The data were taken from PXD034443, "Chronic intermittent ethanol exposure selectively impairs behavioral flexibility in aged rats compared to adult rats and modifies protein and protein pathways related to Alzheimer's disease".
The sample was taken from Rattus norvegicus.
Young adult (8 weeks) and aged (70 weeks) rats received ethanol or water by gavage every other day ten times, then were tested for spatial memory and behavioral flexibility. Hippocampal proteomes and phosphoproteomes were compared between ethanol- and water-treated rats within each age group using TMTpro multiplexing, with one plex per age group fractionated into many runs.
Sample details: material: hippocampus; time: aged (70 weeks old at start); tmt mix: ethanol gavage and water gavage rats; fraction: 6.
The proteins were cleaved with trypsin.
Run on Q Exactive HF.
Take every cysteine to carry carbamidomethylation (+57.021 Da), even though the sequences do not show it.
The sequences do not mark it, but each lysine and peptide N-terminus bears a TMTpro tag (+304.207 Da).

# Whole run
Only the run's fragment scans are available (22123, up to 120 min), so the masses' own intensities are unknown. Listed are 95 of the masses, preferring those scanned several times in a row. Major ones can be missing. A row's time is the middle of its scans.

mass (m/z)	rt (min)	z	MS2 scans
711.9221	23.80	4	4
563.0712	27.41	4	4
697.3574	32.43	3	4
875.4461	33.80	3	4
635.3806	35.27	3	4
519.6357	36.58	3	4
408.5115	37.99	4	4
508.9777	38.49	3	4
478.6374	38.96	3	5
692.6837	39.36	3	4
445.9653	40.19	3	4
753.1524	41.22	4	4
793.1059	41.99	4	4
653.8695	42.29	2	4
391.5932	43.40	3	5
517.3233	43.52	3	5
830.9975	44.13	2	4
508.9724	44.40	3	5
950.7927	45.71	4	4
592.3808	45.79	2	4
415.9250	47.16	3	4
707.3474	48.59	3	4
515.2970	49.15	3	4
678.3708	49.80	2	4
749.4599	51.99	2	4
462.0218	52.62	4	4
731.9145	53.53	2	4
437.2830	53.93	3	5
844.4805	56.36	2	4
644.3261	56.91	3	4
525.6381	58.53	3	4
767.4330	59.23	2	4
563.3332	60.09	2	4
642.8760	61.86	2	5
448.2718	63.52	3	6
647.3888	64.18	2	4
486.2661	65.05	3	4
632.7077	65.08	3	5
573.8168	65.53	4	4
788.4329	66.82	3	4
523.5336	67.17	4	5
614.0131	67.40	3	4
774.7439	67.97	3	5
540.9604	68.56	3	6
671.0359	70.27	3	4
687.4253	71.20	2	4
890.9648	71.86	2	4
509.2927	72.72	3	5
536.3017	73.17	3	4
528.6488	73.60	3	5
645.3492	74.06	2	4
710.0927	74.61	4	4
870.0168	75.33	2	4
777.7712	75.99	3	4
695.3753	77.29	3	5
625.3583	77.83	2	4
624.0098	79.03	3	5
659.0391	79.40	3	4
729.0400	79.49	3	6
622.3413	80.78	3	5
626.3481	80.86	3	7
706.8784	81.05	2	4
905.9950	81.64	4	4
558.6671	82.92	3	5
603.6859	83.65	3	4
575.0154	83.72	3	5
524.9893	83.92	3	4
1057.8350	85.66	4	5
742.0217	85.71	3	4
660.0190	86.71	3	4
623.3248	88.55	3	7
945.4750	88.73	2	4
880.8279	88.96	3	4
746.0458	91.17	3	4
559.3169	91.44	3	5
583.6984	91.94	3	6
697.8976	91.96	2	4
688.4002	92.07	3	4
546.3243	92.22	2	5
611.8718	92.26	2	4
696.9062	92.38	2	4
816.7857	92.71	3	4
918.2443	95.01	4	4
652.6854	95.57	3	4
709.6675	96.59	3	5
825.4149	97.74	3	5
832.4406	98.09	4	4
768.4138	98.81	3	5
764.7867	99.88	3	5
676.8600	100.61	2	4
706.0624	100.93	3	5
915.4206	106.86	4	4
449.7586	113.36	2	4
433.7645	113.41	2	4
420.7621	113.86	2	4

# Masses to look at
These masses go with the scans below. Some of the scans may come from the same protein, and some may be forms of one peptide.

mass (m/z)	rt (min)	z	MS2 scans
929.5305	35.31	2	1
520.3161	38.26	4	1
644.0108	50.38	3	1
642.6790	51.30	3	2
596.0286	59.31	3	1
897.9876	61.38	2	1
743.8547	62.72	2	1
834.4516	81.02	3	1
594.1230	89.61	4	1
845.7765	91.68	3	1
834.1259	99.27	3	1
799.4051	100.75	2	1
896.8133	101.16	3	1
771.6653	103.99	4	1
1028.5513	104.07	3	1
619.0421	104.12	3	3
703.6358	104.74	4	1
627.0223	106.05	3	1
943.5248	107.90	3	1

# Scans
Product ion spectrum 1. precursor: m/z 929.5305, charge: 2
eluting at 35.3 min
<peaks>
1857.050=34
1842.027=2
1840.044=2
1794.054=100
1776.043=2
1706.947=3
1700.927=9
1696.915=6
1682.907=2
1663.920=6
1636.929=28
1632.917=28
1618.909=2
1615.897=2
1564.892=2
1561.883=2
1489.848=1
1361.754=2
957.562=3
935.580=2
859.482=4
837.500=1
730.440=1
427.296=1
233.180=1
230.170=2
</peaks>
Marked peaks: y5 (859.482); b3-CH4SO (935.580)
Peptide candidates:
  KM[Oxidation]DELGSK and a sodium ion in place of a proton (+21.982 Da), position not fixed by the fragments, low, 40%

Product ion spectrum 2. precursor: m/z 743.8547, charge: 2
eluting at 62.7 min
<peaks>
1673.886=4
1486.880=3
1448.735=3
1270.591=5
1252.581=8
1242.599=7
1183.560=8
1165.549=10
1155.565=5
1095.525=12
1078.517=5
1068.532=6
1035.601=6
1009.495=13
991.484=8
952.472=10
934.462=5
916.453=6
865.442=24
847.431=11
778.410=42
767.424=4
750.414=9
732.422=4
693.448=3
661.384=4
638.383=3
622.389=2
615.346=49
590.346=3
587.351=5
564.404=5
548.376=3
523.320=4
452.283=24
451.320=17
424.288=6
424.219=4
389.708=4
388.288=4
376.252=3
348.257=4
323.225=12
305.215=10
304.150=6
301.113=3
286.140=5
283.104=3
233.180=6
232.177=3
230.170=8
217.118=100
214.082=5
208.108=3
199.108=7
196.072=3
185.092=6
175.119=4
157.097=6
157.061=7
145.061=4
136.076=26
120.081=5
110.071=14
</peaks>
Marked peaks: y2 +PT (217.118); y3 +S (304.150); b1 +F (452.283); b2 +Y (615.346); b3 +Y (778.410); b4 +S (865.442); b5 +S (952.472); b6 +G (1009.495); b8 +SS (1183.560); b9 +S (1270.591); y2-H2O (199.108); y3-H2O (286.140); b4-H2O (847.431); b5-H2O (934.462); b6-H2O (991.484); b7-H2O (1078.517); b8-H2O (1165.549); b9-H2O (1252.581); a1 (424.288); a2 (587.351); a3 (750.414); a8 (1155.565); a9 (1242.599); SG internal (145.061); SP-CO internal (157.097); SP internal (185.092); immonium F (120.081); immonium Y (136.076); whole tag (305.215)
Peptide candidates:
  FYYSSGSSSPT, very high, 99%

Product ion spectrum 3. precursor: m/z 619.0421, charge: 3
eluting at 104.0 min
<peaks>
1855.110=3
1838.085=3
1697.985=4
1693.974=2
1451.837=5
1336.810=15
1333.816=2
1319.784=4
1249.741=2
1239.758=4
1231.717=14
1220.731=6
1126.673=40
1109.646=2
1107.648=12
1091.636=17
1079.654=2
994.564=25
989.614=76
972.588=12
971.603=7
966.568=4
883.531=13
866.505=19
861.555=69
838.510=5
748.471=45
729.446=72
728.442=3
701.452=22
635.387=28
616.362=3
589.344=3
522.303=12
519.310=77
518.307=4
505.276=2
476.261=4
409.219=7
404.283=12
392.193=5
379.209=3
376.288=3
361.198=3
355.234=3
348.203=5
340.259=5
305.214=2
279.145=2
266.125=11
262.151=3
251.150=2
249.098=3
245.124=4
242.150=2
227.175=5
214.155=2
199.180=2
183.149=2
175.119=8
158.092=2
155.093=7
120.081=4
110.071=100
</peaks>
Marked peaks: y1 +R (175.119); y2 +S (262.151); y3 +F (409.219); y4 +L (522.303); y5 +L (635.387); y6 +I (748.471); y7 +L (861.555); y8 +Q (989.614); y9 +H (1126.673); y10 +L (1239.758); y11 +P (1336.810); y12 +D (1451.837); b1 +V (404.283); b2 +D (519.310); b3 +P (616.362); b4 +L (729.446); b5 +H (866.505); b6 +Q (994.564); b7 +L (1107.648); b8 +I (1220.731); b9 +L (1333.816); y1-NH3 (158.092); y2-NH3 (245.124); y3-NH3 (392.193); y4-NH3 (505.276); y8-H2O (971.603); y8-NH3 (972.588); y9-NH3 (1109.646); y11-NH3 (1319.784); a1 (376.288); a4 (701.452); a5 (838.510); a6 (966.568); a7 (1079.654); parent (1855.110); LI-CO internal (199.180); QL-CO internal (214.155); LI internal (227.175); QL internal (242.150); LH internal (251.150); HQ internal (266.125); LIL internal (340.259); PLH internal (348.203); QLI internal (355.234); LHQ internal (379.209); PLHQ internal (476.261); PLHQL internal (589.344); immonium H (110.071); immonium F (120.081); whole tag (305.214)
Peptide candidates:
  VDPLHQLILLFSR, very high, 99%

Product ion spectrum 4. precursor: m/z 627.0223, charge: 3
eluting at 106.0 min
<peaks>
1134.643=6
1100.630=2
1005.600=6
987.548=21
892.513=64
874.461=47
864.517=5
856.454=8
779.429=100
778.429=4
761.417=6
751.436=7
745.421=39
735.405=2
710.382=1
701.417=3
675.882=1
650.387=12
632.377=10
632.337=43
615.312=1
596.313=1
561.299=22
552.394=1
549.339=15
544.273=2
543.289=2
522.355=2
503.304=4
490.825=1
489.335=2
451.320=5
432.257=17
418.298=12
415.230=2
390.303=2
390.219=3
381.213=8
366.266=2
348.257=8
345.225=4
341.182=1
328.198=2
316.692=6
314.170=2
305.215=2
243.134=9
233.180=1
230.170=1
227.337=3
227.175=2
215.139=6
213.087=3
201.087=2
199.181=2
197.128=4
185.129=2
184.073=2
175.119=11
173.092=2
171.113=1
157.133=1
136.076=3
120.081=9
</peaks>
Marked peaks: y1 +R (175.119); y3 +GI (345.225); y4 +S (432.257); y5 +E (561.299); y6 +A (632.337); y7 +L (745.421); y8 +E (874.461); y9 +I (987.548); y10 +I (1100.630); b1 +L (418.298); b2 +M (549.339); b3 +T (650.387); b4 +E (779.429); b5 +I (892.513); b6 +I (1005.600); b7 +E (1134.643); y3-NH3 (328.198); y4-NH3 (415.230); y5-H2O (543.289); y5-NH3 (544.273); y6-NH3 (615.312); y8-H2O (856.454); b3-H2O (632.377); b4-H2O (761.417); a1 (390.303); a4 (751.436); a5 (864.517); LA-CO internal (157.133); GI internal (171.113); AE-CO internal (173.092); LA internal (185.129); II-CO internal (199.181); AE internal (201.087); EI-CO internal (215.139); II internal (227.175); EI internal (243.134); ELA internal (314.170); whole tag (305.215)
Peptide candidates:
  LMTEIIELAESGIR, very high, 99%

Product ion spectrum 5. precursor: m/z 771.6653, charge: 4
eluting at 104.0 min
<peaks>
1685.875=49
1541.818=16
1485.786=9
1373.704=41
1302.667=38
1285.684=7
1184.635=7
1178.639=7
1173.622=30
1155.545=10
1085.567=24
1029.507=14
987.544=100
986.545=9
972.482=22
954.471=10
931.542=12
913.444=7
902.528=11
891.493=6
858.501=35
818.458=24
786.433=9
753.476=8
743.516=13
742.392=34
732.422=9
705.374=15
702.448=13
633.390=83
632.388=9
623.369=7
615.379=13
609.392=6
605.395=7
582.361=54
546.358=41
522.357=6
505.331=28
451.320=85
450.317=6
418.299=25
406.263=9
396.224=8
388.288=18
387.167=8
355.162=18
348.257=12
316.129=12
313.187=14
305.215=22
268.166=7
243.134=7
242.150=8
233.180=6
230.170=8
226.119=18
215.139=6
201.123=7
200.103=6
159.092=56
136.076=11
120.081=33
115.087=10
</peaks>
Marked peaks: y1 +K (451.320); y2 +M (582.361); y3 +C (742.392); y5 +ET (972.482); y6 +L (1085.567); y7 +V (1184.635); y8 +T (1285.684); y13 2+ (891.493); b1 +I (418.299); b2 +Q (546.358); b3 +S (633.390); b5 +PQ (858.501); b6 +E (987.544); b7 +W (1173.622); b8 +E (1302.667); b9 +A (1373.704); b12 +IQA (1685.875); y5-H2O (954.471); b3-H2O (615.379); a3 (605.395); QA internal (200.103); TV internal (201.123); LT internal (215.139); PQ internal (226.119); IQ internal (242.150); LE internal (243.134); AIQ internal (313.187); EW internal (316.129); PQE internal (355.162); WEA internal (387.167); immonium W (159.092); whole tag (305.215)
Peptide candidates:
  IQSPQEWEAIQALTVLETCMK, very high, 99%

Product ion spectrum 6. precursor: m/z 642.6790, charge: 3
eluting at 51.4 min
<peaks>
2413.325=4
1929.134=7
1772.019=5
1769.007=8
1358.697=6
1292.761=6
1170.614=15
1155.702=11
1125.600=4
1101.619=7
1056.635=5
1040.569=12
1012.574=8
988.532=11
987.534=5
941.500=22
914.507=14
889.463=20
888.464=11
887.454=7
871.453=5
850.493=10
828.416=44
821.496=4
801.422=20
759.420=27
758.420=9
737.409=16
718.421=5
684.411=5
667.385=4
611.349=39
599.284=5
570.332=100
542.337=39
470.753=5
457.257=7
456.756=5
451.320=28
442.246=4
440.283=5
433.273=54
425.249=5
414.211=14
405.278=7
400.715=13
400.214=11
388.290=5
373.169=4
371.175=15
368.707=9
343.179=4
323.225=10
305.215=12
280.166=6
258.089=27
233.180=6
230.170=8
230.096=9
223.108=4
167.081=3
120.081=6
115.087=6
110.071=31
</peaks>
Marked peaks: y1 +K (451.320); y2 +C (611.349); y3 +F (758.420); y4 +E (887.454); b1 +Q (433.273); b2 +H (570.332); b3 +P (667.385); b4 2+ +C (414.211); b5 2+ +L (470.753); a1 (405.278); a2 (542.337); PC-CO internal (230.096); PC internal (258.089); PCL internal (371.175); PCLVE internal (599.284); immonium H (110.071); immonium F (120.081); whole tag (305.215)
Peptide candidates:
  QHPCLVEFCK, very high, 99%

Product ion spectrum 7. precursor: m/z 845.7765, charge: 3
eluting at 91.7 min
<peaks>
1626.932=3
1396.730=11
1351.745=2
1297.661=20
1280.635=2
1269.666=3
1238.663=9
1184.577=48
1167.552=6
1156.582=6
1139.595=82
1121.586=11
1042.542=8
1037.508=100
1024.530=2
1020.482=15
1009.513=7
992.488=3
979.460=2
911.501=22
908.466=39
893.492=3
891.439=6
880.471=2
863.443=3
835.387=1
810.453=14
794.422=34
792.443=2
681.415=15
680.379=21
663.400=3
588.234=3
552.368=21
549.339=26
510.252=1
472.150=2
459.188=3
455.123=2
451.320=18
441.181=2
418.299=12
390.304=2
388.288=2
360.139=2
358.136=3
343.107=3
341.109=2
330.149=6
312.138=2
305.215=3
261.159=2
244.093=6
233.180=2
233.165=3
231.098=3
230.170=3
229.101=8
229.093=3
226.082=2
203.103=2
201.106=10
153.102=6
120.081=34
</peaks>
Marked peaks: y1 +K (451.320); y2 +T (552.368); y3 +E (681.415); y4 +E (810.453); y5 +T (911.501); y6 +M (1042.542); y7 +P (1139.595); y8 +V (1238.663); y9 +I (1351.745); b1 +L (418.299); b2 +M (549.339); b3 +M (680.379); b4 +N (794.422); b5 +N (908.466); b6 +E (1037.508); b7 +F (1184.577); b8 +I (1297.661); b9 +V (1396.730); y3-H2O (663.400); y4-H2O (792.443); y5-H2O (893.492); y6-H2O (1024.530); y7-H2O (1121.586); b5-NH3 (891.439); b6-NH3 (1020.482); b7-NH3 (1167.552); b8-NH3 (1280.635); a1 (390.304); a5 (880.471); a6 (1009.513); a7 (1156.582); a8 (1269.666); PM-CO internal (201.106); TE-CO internal (203.103); NE-H2O internal (226.082); NN internal (229.093); PM internal (229.101); TE internal (231.098); FI-CO internal (233.165); NE internal (244.093); FI internal (261.159); PMT-H2O internal (312.138); PMT internal (330.149); NNE internal (358.136); TEE internal (360.139); PMTE internal (459.188); PMTEE internal (588.234); immonium F (120.081); whole tag (305.215)
Peptide candidates:
  LMMNNEFIVPMTEETK, very high, 99%

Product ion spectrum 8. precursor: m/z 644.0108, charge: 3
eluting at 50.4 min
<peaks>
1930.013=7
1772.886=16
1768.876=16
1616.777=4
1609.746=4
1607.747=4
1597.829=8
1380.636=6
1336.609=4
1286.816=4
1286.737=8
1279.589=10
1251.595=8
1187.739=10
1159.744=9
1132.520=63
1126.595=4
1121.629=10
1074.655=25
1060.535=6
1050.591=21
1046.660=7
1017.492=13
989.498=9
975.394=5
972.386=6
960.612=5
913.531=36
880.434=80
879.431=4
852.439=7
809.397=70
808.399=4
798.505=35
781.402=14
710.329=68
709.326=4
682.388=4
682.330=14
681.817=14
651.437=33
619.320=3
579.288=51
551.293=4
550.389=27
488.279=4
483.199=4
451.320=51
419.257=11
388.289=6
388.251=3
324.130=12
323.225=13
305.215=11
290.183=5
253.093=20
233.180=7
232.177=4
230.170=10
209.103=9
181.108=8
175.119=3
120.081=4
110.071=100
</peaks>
Marked peaks: y1 +K (451.320); y2 +V (550.389); y3 +T (651.437); y4 +F (798.505); y5 +D (913.531); y6 +H (1050.591); y7 +A (1121.629); b1 +N (419.257); b2 +C (579.288); b3 +M (710.329); b4 +V (809.397); b5 +A (880.434); b6 +H (1017.492); b7 +D (1132.520); b8 +F (1279.589); b9 +T (1380.636); b9-H2O 2+ (681.817); a2 (551.293); a3 (682.330); a4 (781.402); a5 (852.439); a6 (989.498); a8 (1251.595); parent (1930.013); AH-CO internal (181.108); AH internal (209.103); HD internal (253.093); AHD internal (324.130); immonium H (110.071); immonium F (120.081); whole tag (305.215)
Peptide candidates:
  NCMVAHDFTVK, very high, 99%

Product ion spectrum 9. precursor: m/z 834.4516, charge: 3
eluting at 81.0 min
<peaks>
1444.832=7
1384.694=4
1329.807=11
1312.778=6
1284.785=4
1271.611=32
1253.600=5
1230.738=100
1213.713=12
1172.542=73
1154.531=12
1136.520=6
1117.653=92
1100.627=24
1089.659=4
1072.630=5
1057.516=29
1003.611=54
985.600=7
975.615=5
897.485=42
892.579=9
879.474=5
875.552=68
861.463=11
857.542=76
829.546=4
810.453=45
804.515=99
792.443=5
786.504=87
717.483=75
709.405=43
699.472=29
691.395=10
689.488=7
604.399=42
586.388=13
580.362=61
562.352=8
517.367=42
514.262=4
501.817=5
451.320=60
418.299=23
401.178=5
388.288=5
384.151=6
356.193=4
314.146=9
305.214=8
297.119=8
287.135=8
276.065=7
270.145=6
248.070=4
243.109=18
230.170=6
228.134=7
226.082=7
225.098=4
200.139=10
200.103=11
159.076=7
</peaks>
Marked peaks: y1 +K (451.320); y2 +E (580.362); y3 +E (709.405); y4 +T (810.453); y5 +S (897.485); y6 +C (1057.516); y7 +D (1172.542); y8 +V (1271.611); y9 +L (1384.694); b1 +L (418.299); b2 +V (517.367); b3 +S (604.399); b4 +L (717.483); b5 +S (804.515); b6 +A (875.552); b7 +Q (1003.611); b8 +N (1117.653); b9 +L (1230.738); b10 +V (1329.807); b11 +D (1444.832); y2-H2O (562.352); y3-H2O (691.395); y4-H2O (792.443); y5-H2O (879.474); y7-H2O (1154.531); y8-H2O (1253.600); b3-H2O (586.388); b4-H2O (699.472); b5-H2O (786.504); b6-H2O (857.542); b7-H2O (985.600); b8-NH3 (1100.627); b9-NH3 (1213.713); b10-NH3 (1312.778); a4 (689.488); a7 (975.615); a8 (1089.659); SA internal (159.076); AQ internal (200.103); NL-CO internal (200.139); NL internal (228.134); QN internal (243.109); CS internal (248.070); DC internal (276.065); SAQ internal (287.135); AQN internal (314.146); QNL internal (356.193); SAQN internal (401.178); whole tag (305.214)
Peptide candidates:
  LVSLSAQNLVDCSTEEK, very high, 99%

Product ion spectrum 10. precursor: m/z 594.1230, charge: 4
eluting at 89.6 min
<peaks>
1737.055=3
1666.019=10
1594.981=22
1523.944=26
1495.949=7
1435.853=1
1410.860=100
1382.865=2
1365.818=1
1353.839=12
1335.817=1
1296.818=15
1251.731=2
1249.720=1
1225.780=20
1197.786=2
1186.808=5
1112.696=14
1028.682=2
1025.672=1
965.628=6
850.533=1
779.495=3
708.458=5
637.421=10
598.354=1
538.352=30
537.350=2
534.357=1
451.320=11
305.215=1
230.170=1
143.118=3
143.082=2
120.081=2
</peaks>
Marked peaks: y1 +K (451.320); y2 +S (538.352); y3 +V (637.421); y4 +A (708.458); y5 +A (779.495); y6 +A (850.533); b3 +LKD (965.628); b4 +F (1112.696); b5 +L (1225.780); b6 +A (1296.818); b7 +G (1353.839); b8 +G (1410.860); b9 +I (1523.944); b10 +A (1594.981); b11 +A (1666.019); b12 +A (1737.055); b7-H2O (1335.817); a5 (1197.786); a8 (1382.865); a9 (1495.949); AA internal (143.082); immonium F (120.081); whole tag (305.215)
Peptide candidates:
  LKDFLAGGIAAAVSK, very high, 99%

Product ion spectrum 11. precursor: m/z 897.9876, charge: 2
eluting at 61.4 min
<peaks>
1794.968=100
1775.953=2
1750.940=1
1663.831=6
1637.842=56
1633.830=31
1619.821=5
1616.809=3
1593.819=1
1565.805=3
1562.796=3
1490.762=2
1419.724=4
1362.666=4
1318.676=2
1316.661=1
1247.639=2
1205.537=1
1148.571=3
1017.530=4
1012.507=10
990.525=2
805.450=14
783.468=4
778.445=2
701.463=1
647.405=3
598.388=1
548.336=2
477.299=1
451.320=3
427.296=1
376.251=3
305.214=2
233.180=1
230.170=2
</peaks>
Marked peaks: y1 +K (451.320); y2 +F (598.388); y4 +GQ (783.468); y6 +PD[Cation:Na] (1017.530); y7 +M (1148.571); y8 +V (1247.639); y9 +A (1318.676); y10 +T (1419.724); b1 +A (376.251); b2 +T (477.299); b3 +A (548.336); b4 +V (647.405); b5 +M (778.445); b7 +PD[Cation:Na] (1012.507); parent (1794.968); whole tag (305.214)
Peptide candidates:
  ATAVMPDGQFK and a sodium ion in place of a proton (+21.982 Da), position not fixed by the fragments, high, 90%

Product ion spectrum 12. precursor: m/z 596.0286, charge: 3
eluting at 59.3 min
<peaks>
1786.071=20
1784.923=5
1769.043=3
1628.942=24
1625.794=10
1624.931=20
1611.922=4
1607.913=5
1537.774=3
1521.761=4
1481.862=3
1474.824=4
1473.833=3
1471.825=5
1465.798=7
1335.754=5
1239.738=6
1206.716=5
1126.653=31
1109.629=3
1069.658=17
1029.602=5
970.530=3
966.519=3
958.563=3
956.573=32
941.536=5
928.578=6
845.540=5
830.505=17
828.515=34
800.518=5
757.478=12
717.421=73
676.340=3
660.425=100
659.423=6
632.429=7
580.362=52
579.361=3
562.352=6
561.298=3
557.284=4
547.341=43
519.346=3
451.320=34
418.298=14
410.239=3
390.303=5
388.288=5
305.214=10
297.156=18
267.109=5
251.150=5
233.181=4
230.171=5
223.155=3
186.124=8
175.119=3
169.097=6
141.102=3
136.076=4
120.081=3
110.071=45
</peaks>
Marked peaks: y1 +K (451.320); y2 +E (580.362); y3 +H (717.421); y4 +L (830.505); y5 +Q (958.563); y6 +A (1029.602); y7 +P (1126.653); y8 +L (1239.738); b1 +I (418.298); b2 +E (547.341); b3 +L (660.425); b4 +P (757.478); b5 +A (828.515); b6 +Q (956.573); b7 +L (1069.658); b8 +H (1206.716); b9 +E (1335.754); y2-H2O (562.352); y5-NH3 (941.536); y7-NH3 (1109.629); a1 (390.303); a2 (519.346); a3 (632.429); a5 (800.518); a6 (928.578); parent (1786.071); PA-CO internal (141.102); PA internal (169.097); LH-CO internal (223.155); LH internal (251.150); HE internal (267.109); PAQ internal (297.156); LPAQ internal (410.239); PAQLHE internal (676.340); immonium H (110.071); whole tag (305.214)
Peptide candidates:
  IELPAQLHEK, very high, 99%

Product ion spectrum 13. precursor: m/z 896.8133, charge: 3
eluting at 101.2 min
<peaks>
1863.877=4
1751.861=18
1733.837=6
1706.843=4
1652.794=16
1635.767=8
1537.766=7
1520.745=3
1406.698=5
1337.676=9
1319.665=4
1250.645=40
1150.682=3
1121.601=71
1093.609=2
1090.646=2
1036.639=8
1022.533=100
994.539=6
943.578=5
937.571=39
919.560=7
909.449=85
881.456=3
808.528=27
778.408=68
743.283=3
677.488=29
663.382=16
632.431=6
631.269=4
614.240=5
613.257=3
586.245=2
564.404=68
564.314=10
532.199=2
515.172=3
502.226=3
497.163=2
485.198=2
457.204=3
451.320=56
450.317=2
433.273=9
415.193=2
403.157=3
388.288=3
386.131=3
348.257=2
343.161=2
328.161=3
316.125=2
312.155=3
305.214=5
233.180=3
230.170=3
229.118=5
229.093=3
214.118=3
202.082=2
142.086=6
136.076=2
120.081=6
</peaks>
Marked peaks: y1 +K (451.320); y2 +L (564.404); y3 +I (677.488); y4 +M (808.528); y5 +E (937.571); y6 +V (1036.639); y7 +N (1150.682); b1 +Q (433.273); b2 +M (564.314); b3 +V (663.382); b4 +D (778.408); b5 +M (909.449); b6 +L (1022.533); b7 +V (1121.601); b8 +E (1250.645); b9 +S (1337.676); b12 +SNN (1652.794); b13 +V (1751.861); y5-H2O (919.560); b9-H2O (1319.665); b10-H2O (1406.698); b11-H2O (1520.745); b12-NH3 (1635.767); b13-H2O (1733.837); b14-NH3 (1863.877); a5 (881.456); a6 (994.539); a7 (1093.609); SN internal (202.082); NV internal (214.118); NN internal (229.093); VE internal (229.118); SNN internal (316.125); NNV internal (328.161); NVE internal (343.161); SSNN internal (403.157); SNNV internal (415.193); NNVE internal (457.204); whole tag (305.214)
Peptide candidates:
  QMVDMLVESSNNVEMILK, very high, 99%

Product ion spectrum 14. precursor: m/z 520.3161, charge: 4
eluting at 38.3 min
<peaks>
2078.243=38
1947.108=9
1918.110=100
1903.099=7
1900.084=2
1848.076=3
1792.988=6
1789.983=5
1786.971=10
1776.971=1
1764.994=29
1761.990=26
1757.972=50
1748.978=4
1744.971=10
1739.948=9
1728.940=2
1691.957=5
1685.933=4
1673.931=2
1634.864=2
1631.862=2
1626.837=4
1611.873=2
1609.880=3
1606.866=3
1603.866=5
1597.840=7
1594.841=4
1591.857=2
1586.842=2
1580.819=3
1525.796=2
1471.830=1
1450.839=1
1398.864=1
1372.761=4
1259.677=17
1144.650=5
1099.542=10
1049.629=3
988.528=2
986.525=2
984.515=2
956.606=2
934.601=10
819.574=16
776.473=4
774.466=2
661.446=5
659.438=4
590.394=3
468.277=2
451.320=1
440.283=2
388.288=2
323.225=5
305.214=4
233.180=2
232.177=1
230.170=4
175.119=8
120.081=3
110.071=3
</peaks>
Marked peaks: y1 +R (175.119); y4 +LVK (819.574); y5 +D (934.601); y6 +D (1049.629); b1 +Y (468.277); b4 +KED (1144.650); b5 +D (1259.677); b6 +L (1372.761); b7 +V (1471.830); y2-NH3 (590.394); a1 (440.283); parent (2078.243); whole tag (305.214)
Peptide candidates:
  YKEDDLVKR, high, 90%

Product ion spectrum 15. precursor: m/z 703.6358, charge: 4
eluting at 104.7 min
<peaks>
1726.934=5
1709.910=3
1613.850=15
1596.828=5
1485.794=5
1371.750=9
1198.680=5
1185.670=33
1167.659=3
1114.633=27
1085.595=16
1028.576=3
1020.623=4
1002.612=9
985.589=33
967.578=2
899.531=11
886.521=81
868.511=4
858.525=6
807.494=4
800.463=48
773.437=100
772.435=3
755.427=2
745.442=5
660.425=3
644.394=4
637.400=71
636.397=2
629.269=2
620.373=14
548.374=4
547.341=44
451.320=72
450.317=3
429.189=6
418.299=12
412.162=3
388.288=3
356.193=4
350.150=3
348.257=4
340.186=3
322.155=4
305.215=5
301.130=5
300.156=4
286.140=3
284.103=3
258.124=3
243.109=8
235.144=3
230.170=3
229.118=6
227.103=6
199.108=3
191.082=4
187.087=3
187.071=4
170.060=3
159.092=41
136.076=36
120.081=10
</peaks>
Marked peaks: y1 +K (451.320); y2 +W (637.400); y3 +Y (800.463); y4 +V (899.531); y5 +E (1028.576); y6 +G (1085.595); y7 +L (1198.680); b1 +L (418.299); b2 +E (547.341); b3 +P (644.394); b4 +E (773.437); b5 +L (886.521); b6 +V (985.589); b7 +E (1114.633); b8 +A (1185.670); b9 +W (1371.750); b10 +N (1485.794); b11 +Q (1613.850); b12 +L (1726.934); y2-NH3 (620.373); b4-H2O (755.427); b5-H2O (868.511); b6-H2O (967.578); b8-H2O (1167.659); b11-NH3 (1596.828); b12-NH3 (1709.910); a4 (745.442); a5 (858.525); GE internal (187.071); EP-CO internal (199.108); EP internal (227.103); VE internal (229.118); NQ internal (243.109); AW internal (258.124); GEV internal (286.140); VEA internal (300.156); WN internal (301.130); YW-CO internal (322.155); PEL internal (340.186); YW internal (350.150); NQL internal (356.193); WNQ internal (429.189); immonium Y (136.076); immonium W (159.092); whole tag (305.215)
Peptide candidates:
  LEPELVEAWNQLGEVYWK, very high, 99%

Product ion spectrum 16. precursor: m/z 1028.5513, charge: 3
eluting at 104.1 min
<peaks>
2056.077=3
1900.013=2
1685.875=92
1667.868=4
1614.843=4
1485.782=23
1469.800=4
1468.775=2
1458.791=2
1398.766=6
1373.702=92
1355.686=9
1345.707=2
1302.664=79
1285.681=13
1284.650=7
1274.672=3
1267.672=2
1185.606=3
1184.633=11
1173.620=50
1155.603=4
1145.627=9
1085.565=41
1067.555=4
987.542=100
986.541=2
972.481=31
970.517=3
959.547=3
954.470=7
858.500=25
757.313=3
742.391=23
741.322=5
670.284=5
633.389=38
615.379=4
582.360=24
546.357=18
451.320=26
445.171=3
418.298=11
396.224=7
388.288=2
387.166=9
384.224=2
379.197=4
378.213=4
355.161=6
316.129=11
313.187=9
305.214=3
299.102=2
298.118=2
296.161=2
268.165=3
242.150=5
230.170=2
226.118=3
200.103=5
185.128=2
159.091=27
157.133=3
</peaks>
The same neutral mass as scan 5, in a different charge state and at about the same time. Recurring here: scan 5's b12, y1, y2, y3, y5, y6, y7 and y8.
Marked peaks: y1 +K (451.320); y2 +M (582.360); y3 +C (742.391); y5 +ET (972.481); y6 +L (1085.565); y7 +V (1184.633); y8 +T (1285.681); y9 +L (1398.766); y10 +A (1469.800); b1 +I (418.298); b2 +Q (546.357); b3 +S (633.389); b5 +PQ (858.500); b6 +E (987.542); b7 +W (1173.620); b8 +E (1302.664); b9 +A (1373.702); b11 +IQ (1614.843); b12 +A (1685.875); b14 +LT (1900.013); y5-H2O (954.470); y6-H2O (1067.555); y8-H2O (1267.672); b3-H2O (615.379); b6-NH3 (970.517); b7-H2O (1155.603); b8-H2O (1284.650); b9-H2O (1355.686); b10-H2O (1468.775); b12-H2O (1667.868); a6 (959.547); a7 (1145.627); a8 (1274.672); a9 (1345.707); AI-CO internal (157.133); AI internal (185.128); QA internal (200.103); PQ internal (226.118); IQ internal (242.150); EW-H2O internal (298.118); AIQ internal (313.187); EW internal (316.129); PQE internal (355.161); AIQA internal (384.224); WEA internal (387.166); EWE internal (445.171); PQEWE internal (670.284); PQEWEA internal (741.322); immonium W (159.091); whole tag (305.214)
Peptide candidates:
  IQSPQEWEAIQALTVLETCMK, very high, 99%

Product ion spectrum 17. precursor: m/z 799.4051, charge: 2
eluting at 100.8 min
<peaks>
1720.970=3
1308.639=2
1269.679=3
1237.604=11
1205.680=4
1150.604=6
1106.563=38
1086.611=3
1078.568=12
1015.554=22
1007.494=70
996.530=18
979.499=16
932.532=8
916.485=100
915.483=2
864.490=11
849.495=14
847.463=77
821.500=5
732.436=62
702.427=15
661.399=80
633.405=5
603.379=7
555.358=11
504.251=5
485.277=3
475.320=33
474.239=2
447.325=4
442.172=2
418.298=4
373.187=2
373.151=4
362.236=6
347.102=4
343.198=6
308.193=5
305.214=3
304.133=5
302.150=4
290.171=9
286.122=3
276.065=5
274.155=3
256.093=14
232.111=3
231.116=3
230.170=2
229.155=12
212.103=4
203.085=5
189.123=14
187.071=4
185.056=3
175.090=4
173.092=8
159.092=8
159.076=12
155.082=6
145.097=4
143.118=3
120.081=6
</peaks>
Marked peaks: y2 +GL (189.123); y3 +T (290.171); b1 +G (362.236); b2 +L (475.320); b3 +W (661.399); b4 +A (732.436); b5 +D (847.463); b6 +C (1007.494); b7 +V (1106.563); b8 +M (1237.604); b9 +A (1308.639); y4-H2O (343.198); y5-H2O (474.239); a2 (447.325); a3 (633.405); a6 (979.499); a7 (1078.568); AT-CO internal (145.097); AT-H2O internal (155.082); TG internal (159.076); AT internal (173.092); MA-CO internal (175.090); AD internal (187.071); MA internal (203.085); VM internal (231.116); DC internal (276.065); MAT-H2O internal (286.122); MAT internal (304.133); ADC internal (347.102); WAD internal (373.151); immonium W (159.092); whole tag (305.214)
Peptide candidates:
  GLWADCVMATGL, very high, 99%

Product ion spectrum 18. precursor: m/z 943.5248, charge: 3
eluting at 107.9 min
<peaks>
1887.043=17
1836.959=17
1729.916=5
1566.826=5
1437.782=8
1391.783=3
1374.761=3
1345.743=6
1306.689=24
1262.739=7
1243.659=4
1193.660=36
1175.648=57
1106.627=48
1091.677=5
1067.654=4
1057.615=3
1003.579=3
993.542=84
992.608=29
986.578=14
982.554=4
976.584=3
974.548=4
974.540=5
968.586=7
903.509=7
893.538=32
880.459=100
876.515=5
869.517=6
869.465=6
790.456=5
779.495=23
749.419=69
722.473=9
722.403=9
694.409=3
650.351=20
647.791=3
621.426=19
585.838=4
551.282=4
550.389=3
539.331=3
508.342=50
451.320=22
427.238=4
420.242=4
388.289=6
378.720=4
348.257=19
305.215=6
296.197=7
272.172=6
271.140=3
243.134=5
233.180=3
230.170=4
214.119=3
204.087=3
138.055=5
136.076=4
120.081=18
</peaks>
Marked peaks: y1 +K (451.320); y2 +G (508.342); y3 +I (621.426); y4 +T (722.473); y5 +G (779.495); y6 +N (893.538); y7 +V (992.608); y8 +V (1091.677); y10 +GN (1262.739); y11 +E (1391.783); b1 +D (420.242); b2 +M (551.282); b3 +V (650.351); b4 +V (749.419); b5 +M (880.459); b6 +L (993.542); b7 +L (1106.627); b8 +S (1193.660); b10 +ML (1437.782); b11 +E (1566.826); b14 +GNV (1836.959); y6-NH3 (876.515); y11-NH3 (1374.761); b8-H2O (1175.648); b9-H2O (1306.689); NV internal (214.119); LE internal (243.134); GNV internal (271.140); whole tag (305.215)
Peptide candidates:
  DMVVMLLSMLEGNVVNGTIGK, very high, 99%

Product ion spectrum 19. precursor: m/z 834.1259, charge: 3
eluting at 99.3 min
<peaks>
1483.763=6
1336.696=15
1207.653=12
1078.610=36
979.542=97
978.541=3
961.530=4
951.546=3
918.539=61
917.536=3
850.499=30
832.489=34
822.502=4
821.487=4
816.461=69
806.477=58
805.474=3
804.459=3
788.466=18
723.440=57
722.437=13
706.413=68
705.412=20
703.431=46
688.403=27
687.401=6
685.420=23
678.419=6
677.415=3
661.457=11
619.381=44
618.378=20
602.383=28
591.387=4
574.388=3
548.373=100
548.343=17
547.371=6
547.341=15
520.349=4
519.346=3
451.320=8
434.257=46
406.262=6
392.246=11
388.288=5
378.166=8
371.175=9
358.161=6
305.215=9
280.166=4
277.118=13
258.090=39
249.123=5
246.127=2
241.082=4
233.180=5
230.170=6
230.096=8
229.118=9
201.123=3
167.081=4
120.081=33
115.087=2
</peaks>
Marked peaks: y1 +K (451.320); y2 +P (548.373); y3 +I (661.457); y4 +C (821.487); y5 +P (918.539); b1 +S (392.246); b3 +PI (602.383); b4 +T (703.431); b5 +F (850.499); b6 +E (979.542); b7 +V (1078.610); b8 +E (1207.653); b9 +E (1336.696); b10 +F (1483.763); y4-NH3 (804.459); b4-H2O (685.420); b5-H2O (832.489); b6-H2O (961.530); a3 (574.388); a5 (822.502); a6 (951.546); EV-CO internal (201.123); EV internal (229.118); PC-CO internal (230.096); TF internal (249.123); PC internal (258.090); FE internal (277.118); EVE internal (358.161); PCI internal (371.175); TFE internal (378.166); immonium F (120.081); whole tag (305.215)
Peptide candidates:
  SPITFEVEEFVPCIPK, very high, 99%

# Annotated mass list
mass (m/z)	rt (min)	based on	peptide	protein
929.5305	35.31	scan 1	KM[Oxidation]DELGSK and a sodium ion in place of a proton (+21.982 Da), position not fixed by the fragments (only a guess)	Cldn11, if the peptide is right
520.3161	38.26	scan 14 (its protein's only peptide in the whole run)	YKEDDLVKR	Tmem63b (rests on one peptide)
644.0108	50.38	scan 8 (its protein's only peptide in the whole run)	NCMVAHDFTVK	Insr (rests on one peptide)
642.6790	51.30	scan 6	QHPCLVEFCK	Ryr2
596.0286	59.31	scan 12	IELPAQLHEK	Dock9
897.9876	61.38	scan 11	ATAVMPDGQFK with a sodium ion in place of a proton (+21.982 Da); the site is not settled	Prdx1
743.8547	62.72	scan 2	FYYSSGSSSPT	Cldn11
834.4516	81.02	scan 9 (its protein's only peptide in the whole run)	LVSLSAQNLVDCSTEEK	Ctss (rests on one peptide)
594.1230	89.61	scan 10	LKDFLAGGIAAAVSK	Slc25a4
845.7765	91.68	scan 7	LMMNNEFIVPMTEETK	Ryr2
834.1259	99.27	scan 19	SPITFEVEEFVPCIPK	Dock9
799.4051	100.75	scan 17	GLWADCVMATGL	Cldn11
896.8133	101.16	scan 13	QMVDMLVESSNNVEMILK	Ryr2
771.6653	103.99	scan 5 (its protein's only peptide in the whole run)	IQSPQEWEAIQALTVLETCMK	Gga1 (rests on one peptide)
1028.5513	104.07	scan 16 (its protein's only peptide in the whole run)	IQSPQEWEAIQALTVLETCMK	Gga1 (rests on one peptide)
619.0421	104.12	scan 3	VDPLHQLILLFSR	Ryr2
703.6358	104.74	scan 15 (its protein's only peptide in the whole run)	LEPELVEAWNQLGEVYWK	Ttc5 (rests on one peptide)
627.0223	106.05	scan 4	LMTEIIELAESGIR	Ryr2
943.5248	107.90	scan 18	DMVVMLLSMLEGNVVNGTIGK	Ryr2

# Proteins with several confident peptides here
- Scans 2 and 17: 2 peptides of Claudin-11 (Cldn11, Q99P82). These scans cover residues 51-62 and 190-200 of its 207 residues. Scan 1 may belong here too.
- Scans 3, 4, 6, 7, 13 and 18: 6 peptides of Ryanodine receptor 2 (Ryr2, B0LPN4). These scans cover residues 907-916, 1713-1728, 3206-3219, 3641-3653 and 3965-4003 of its 4955 residues.
- Scans 12 and 19: 2 peptides of Dedicator of cytokinesis 9 (Dock9, F1LSM8). These scans cover residues 613-628 and 713-722 of its 2116 residues.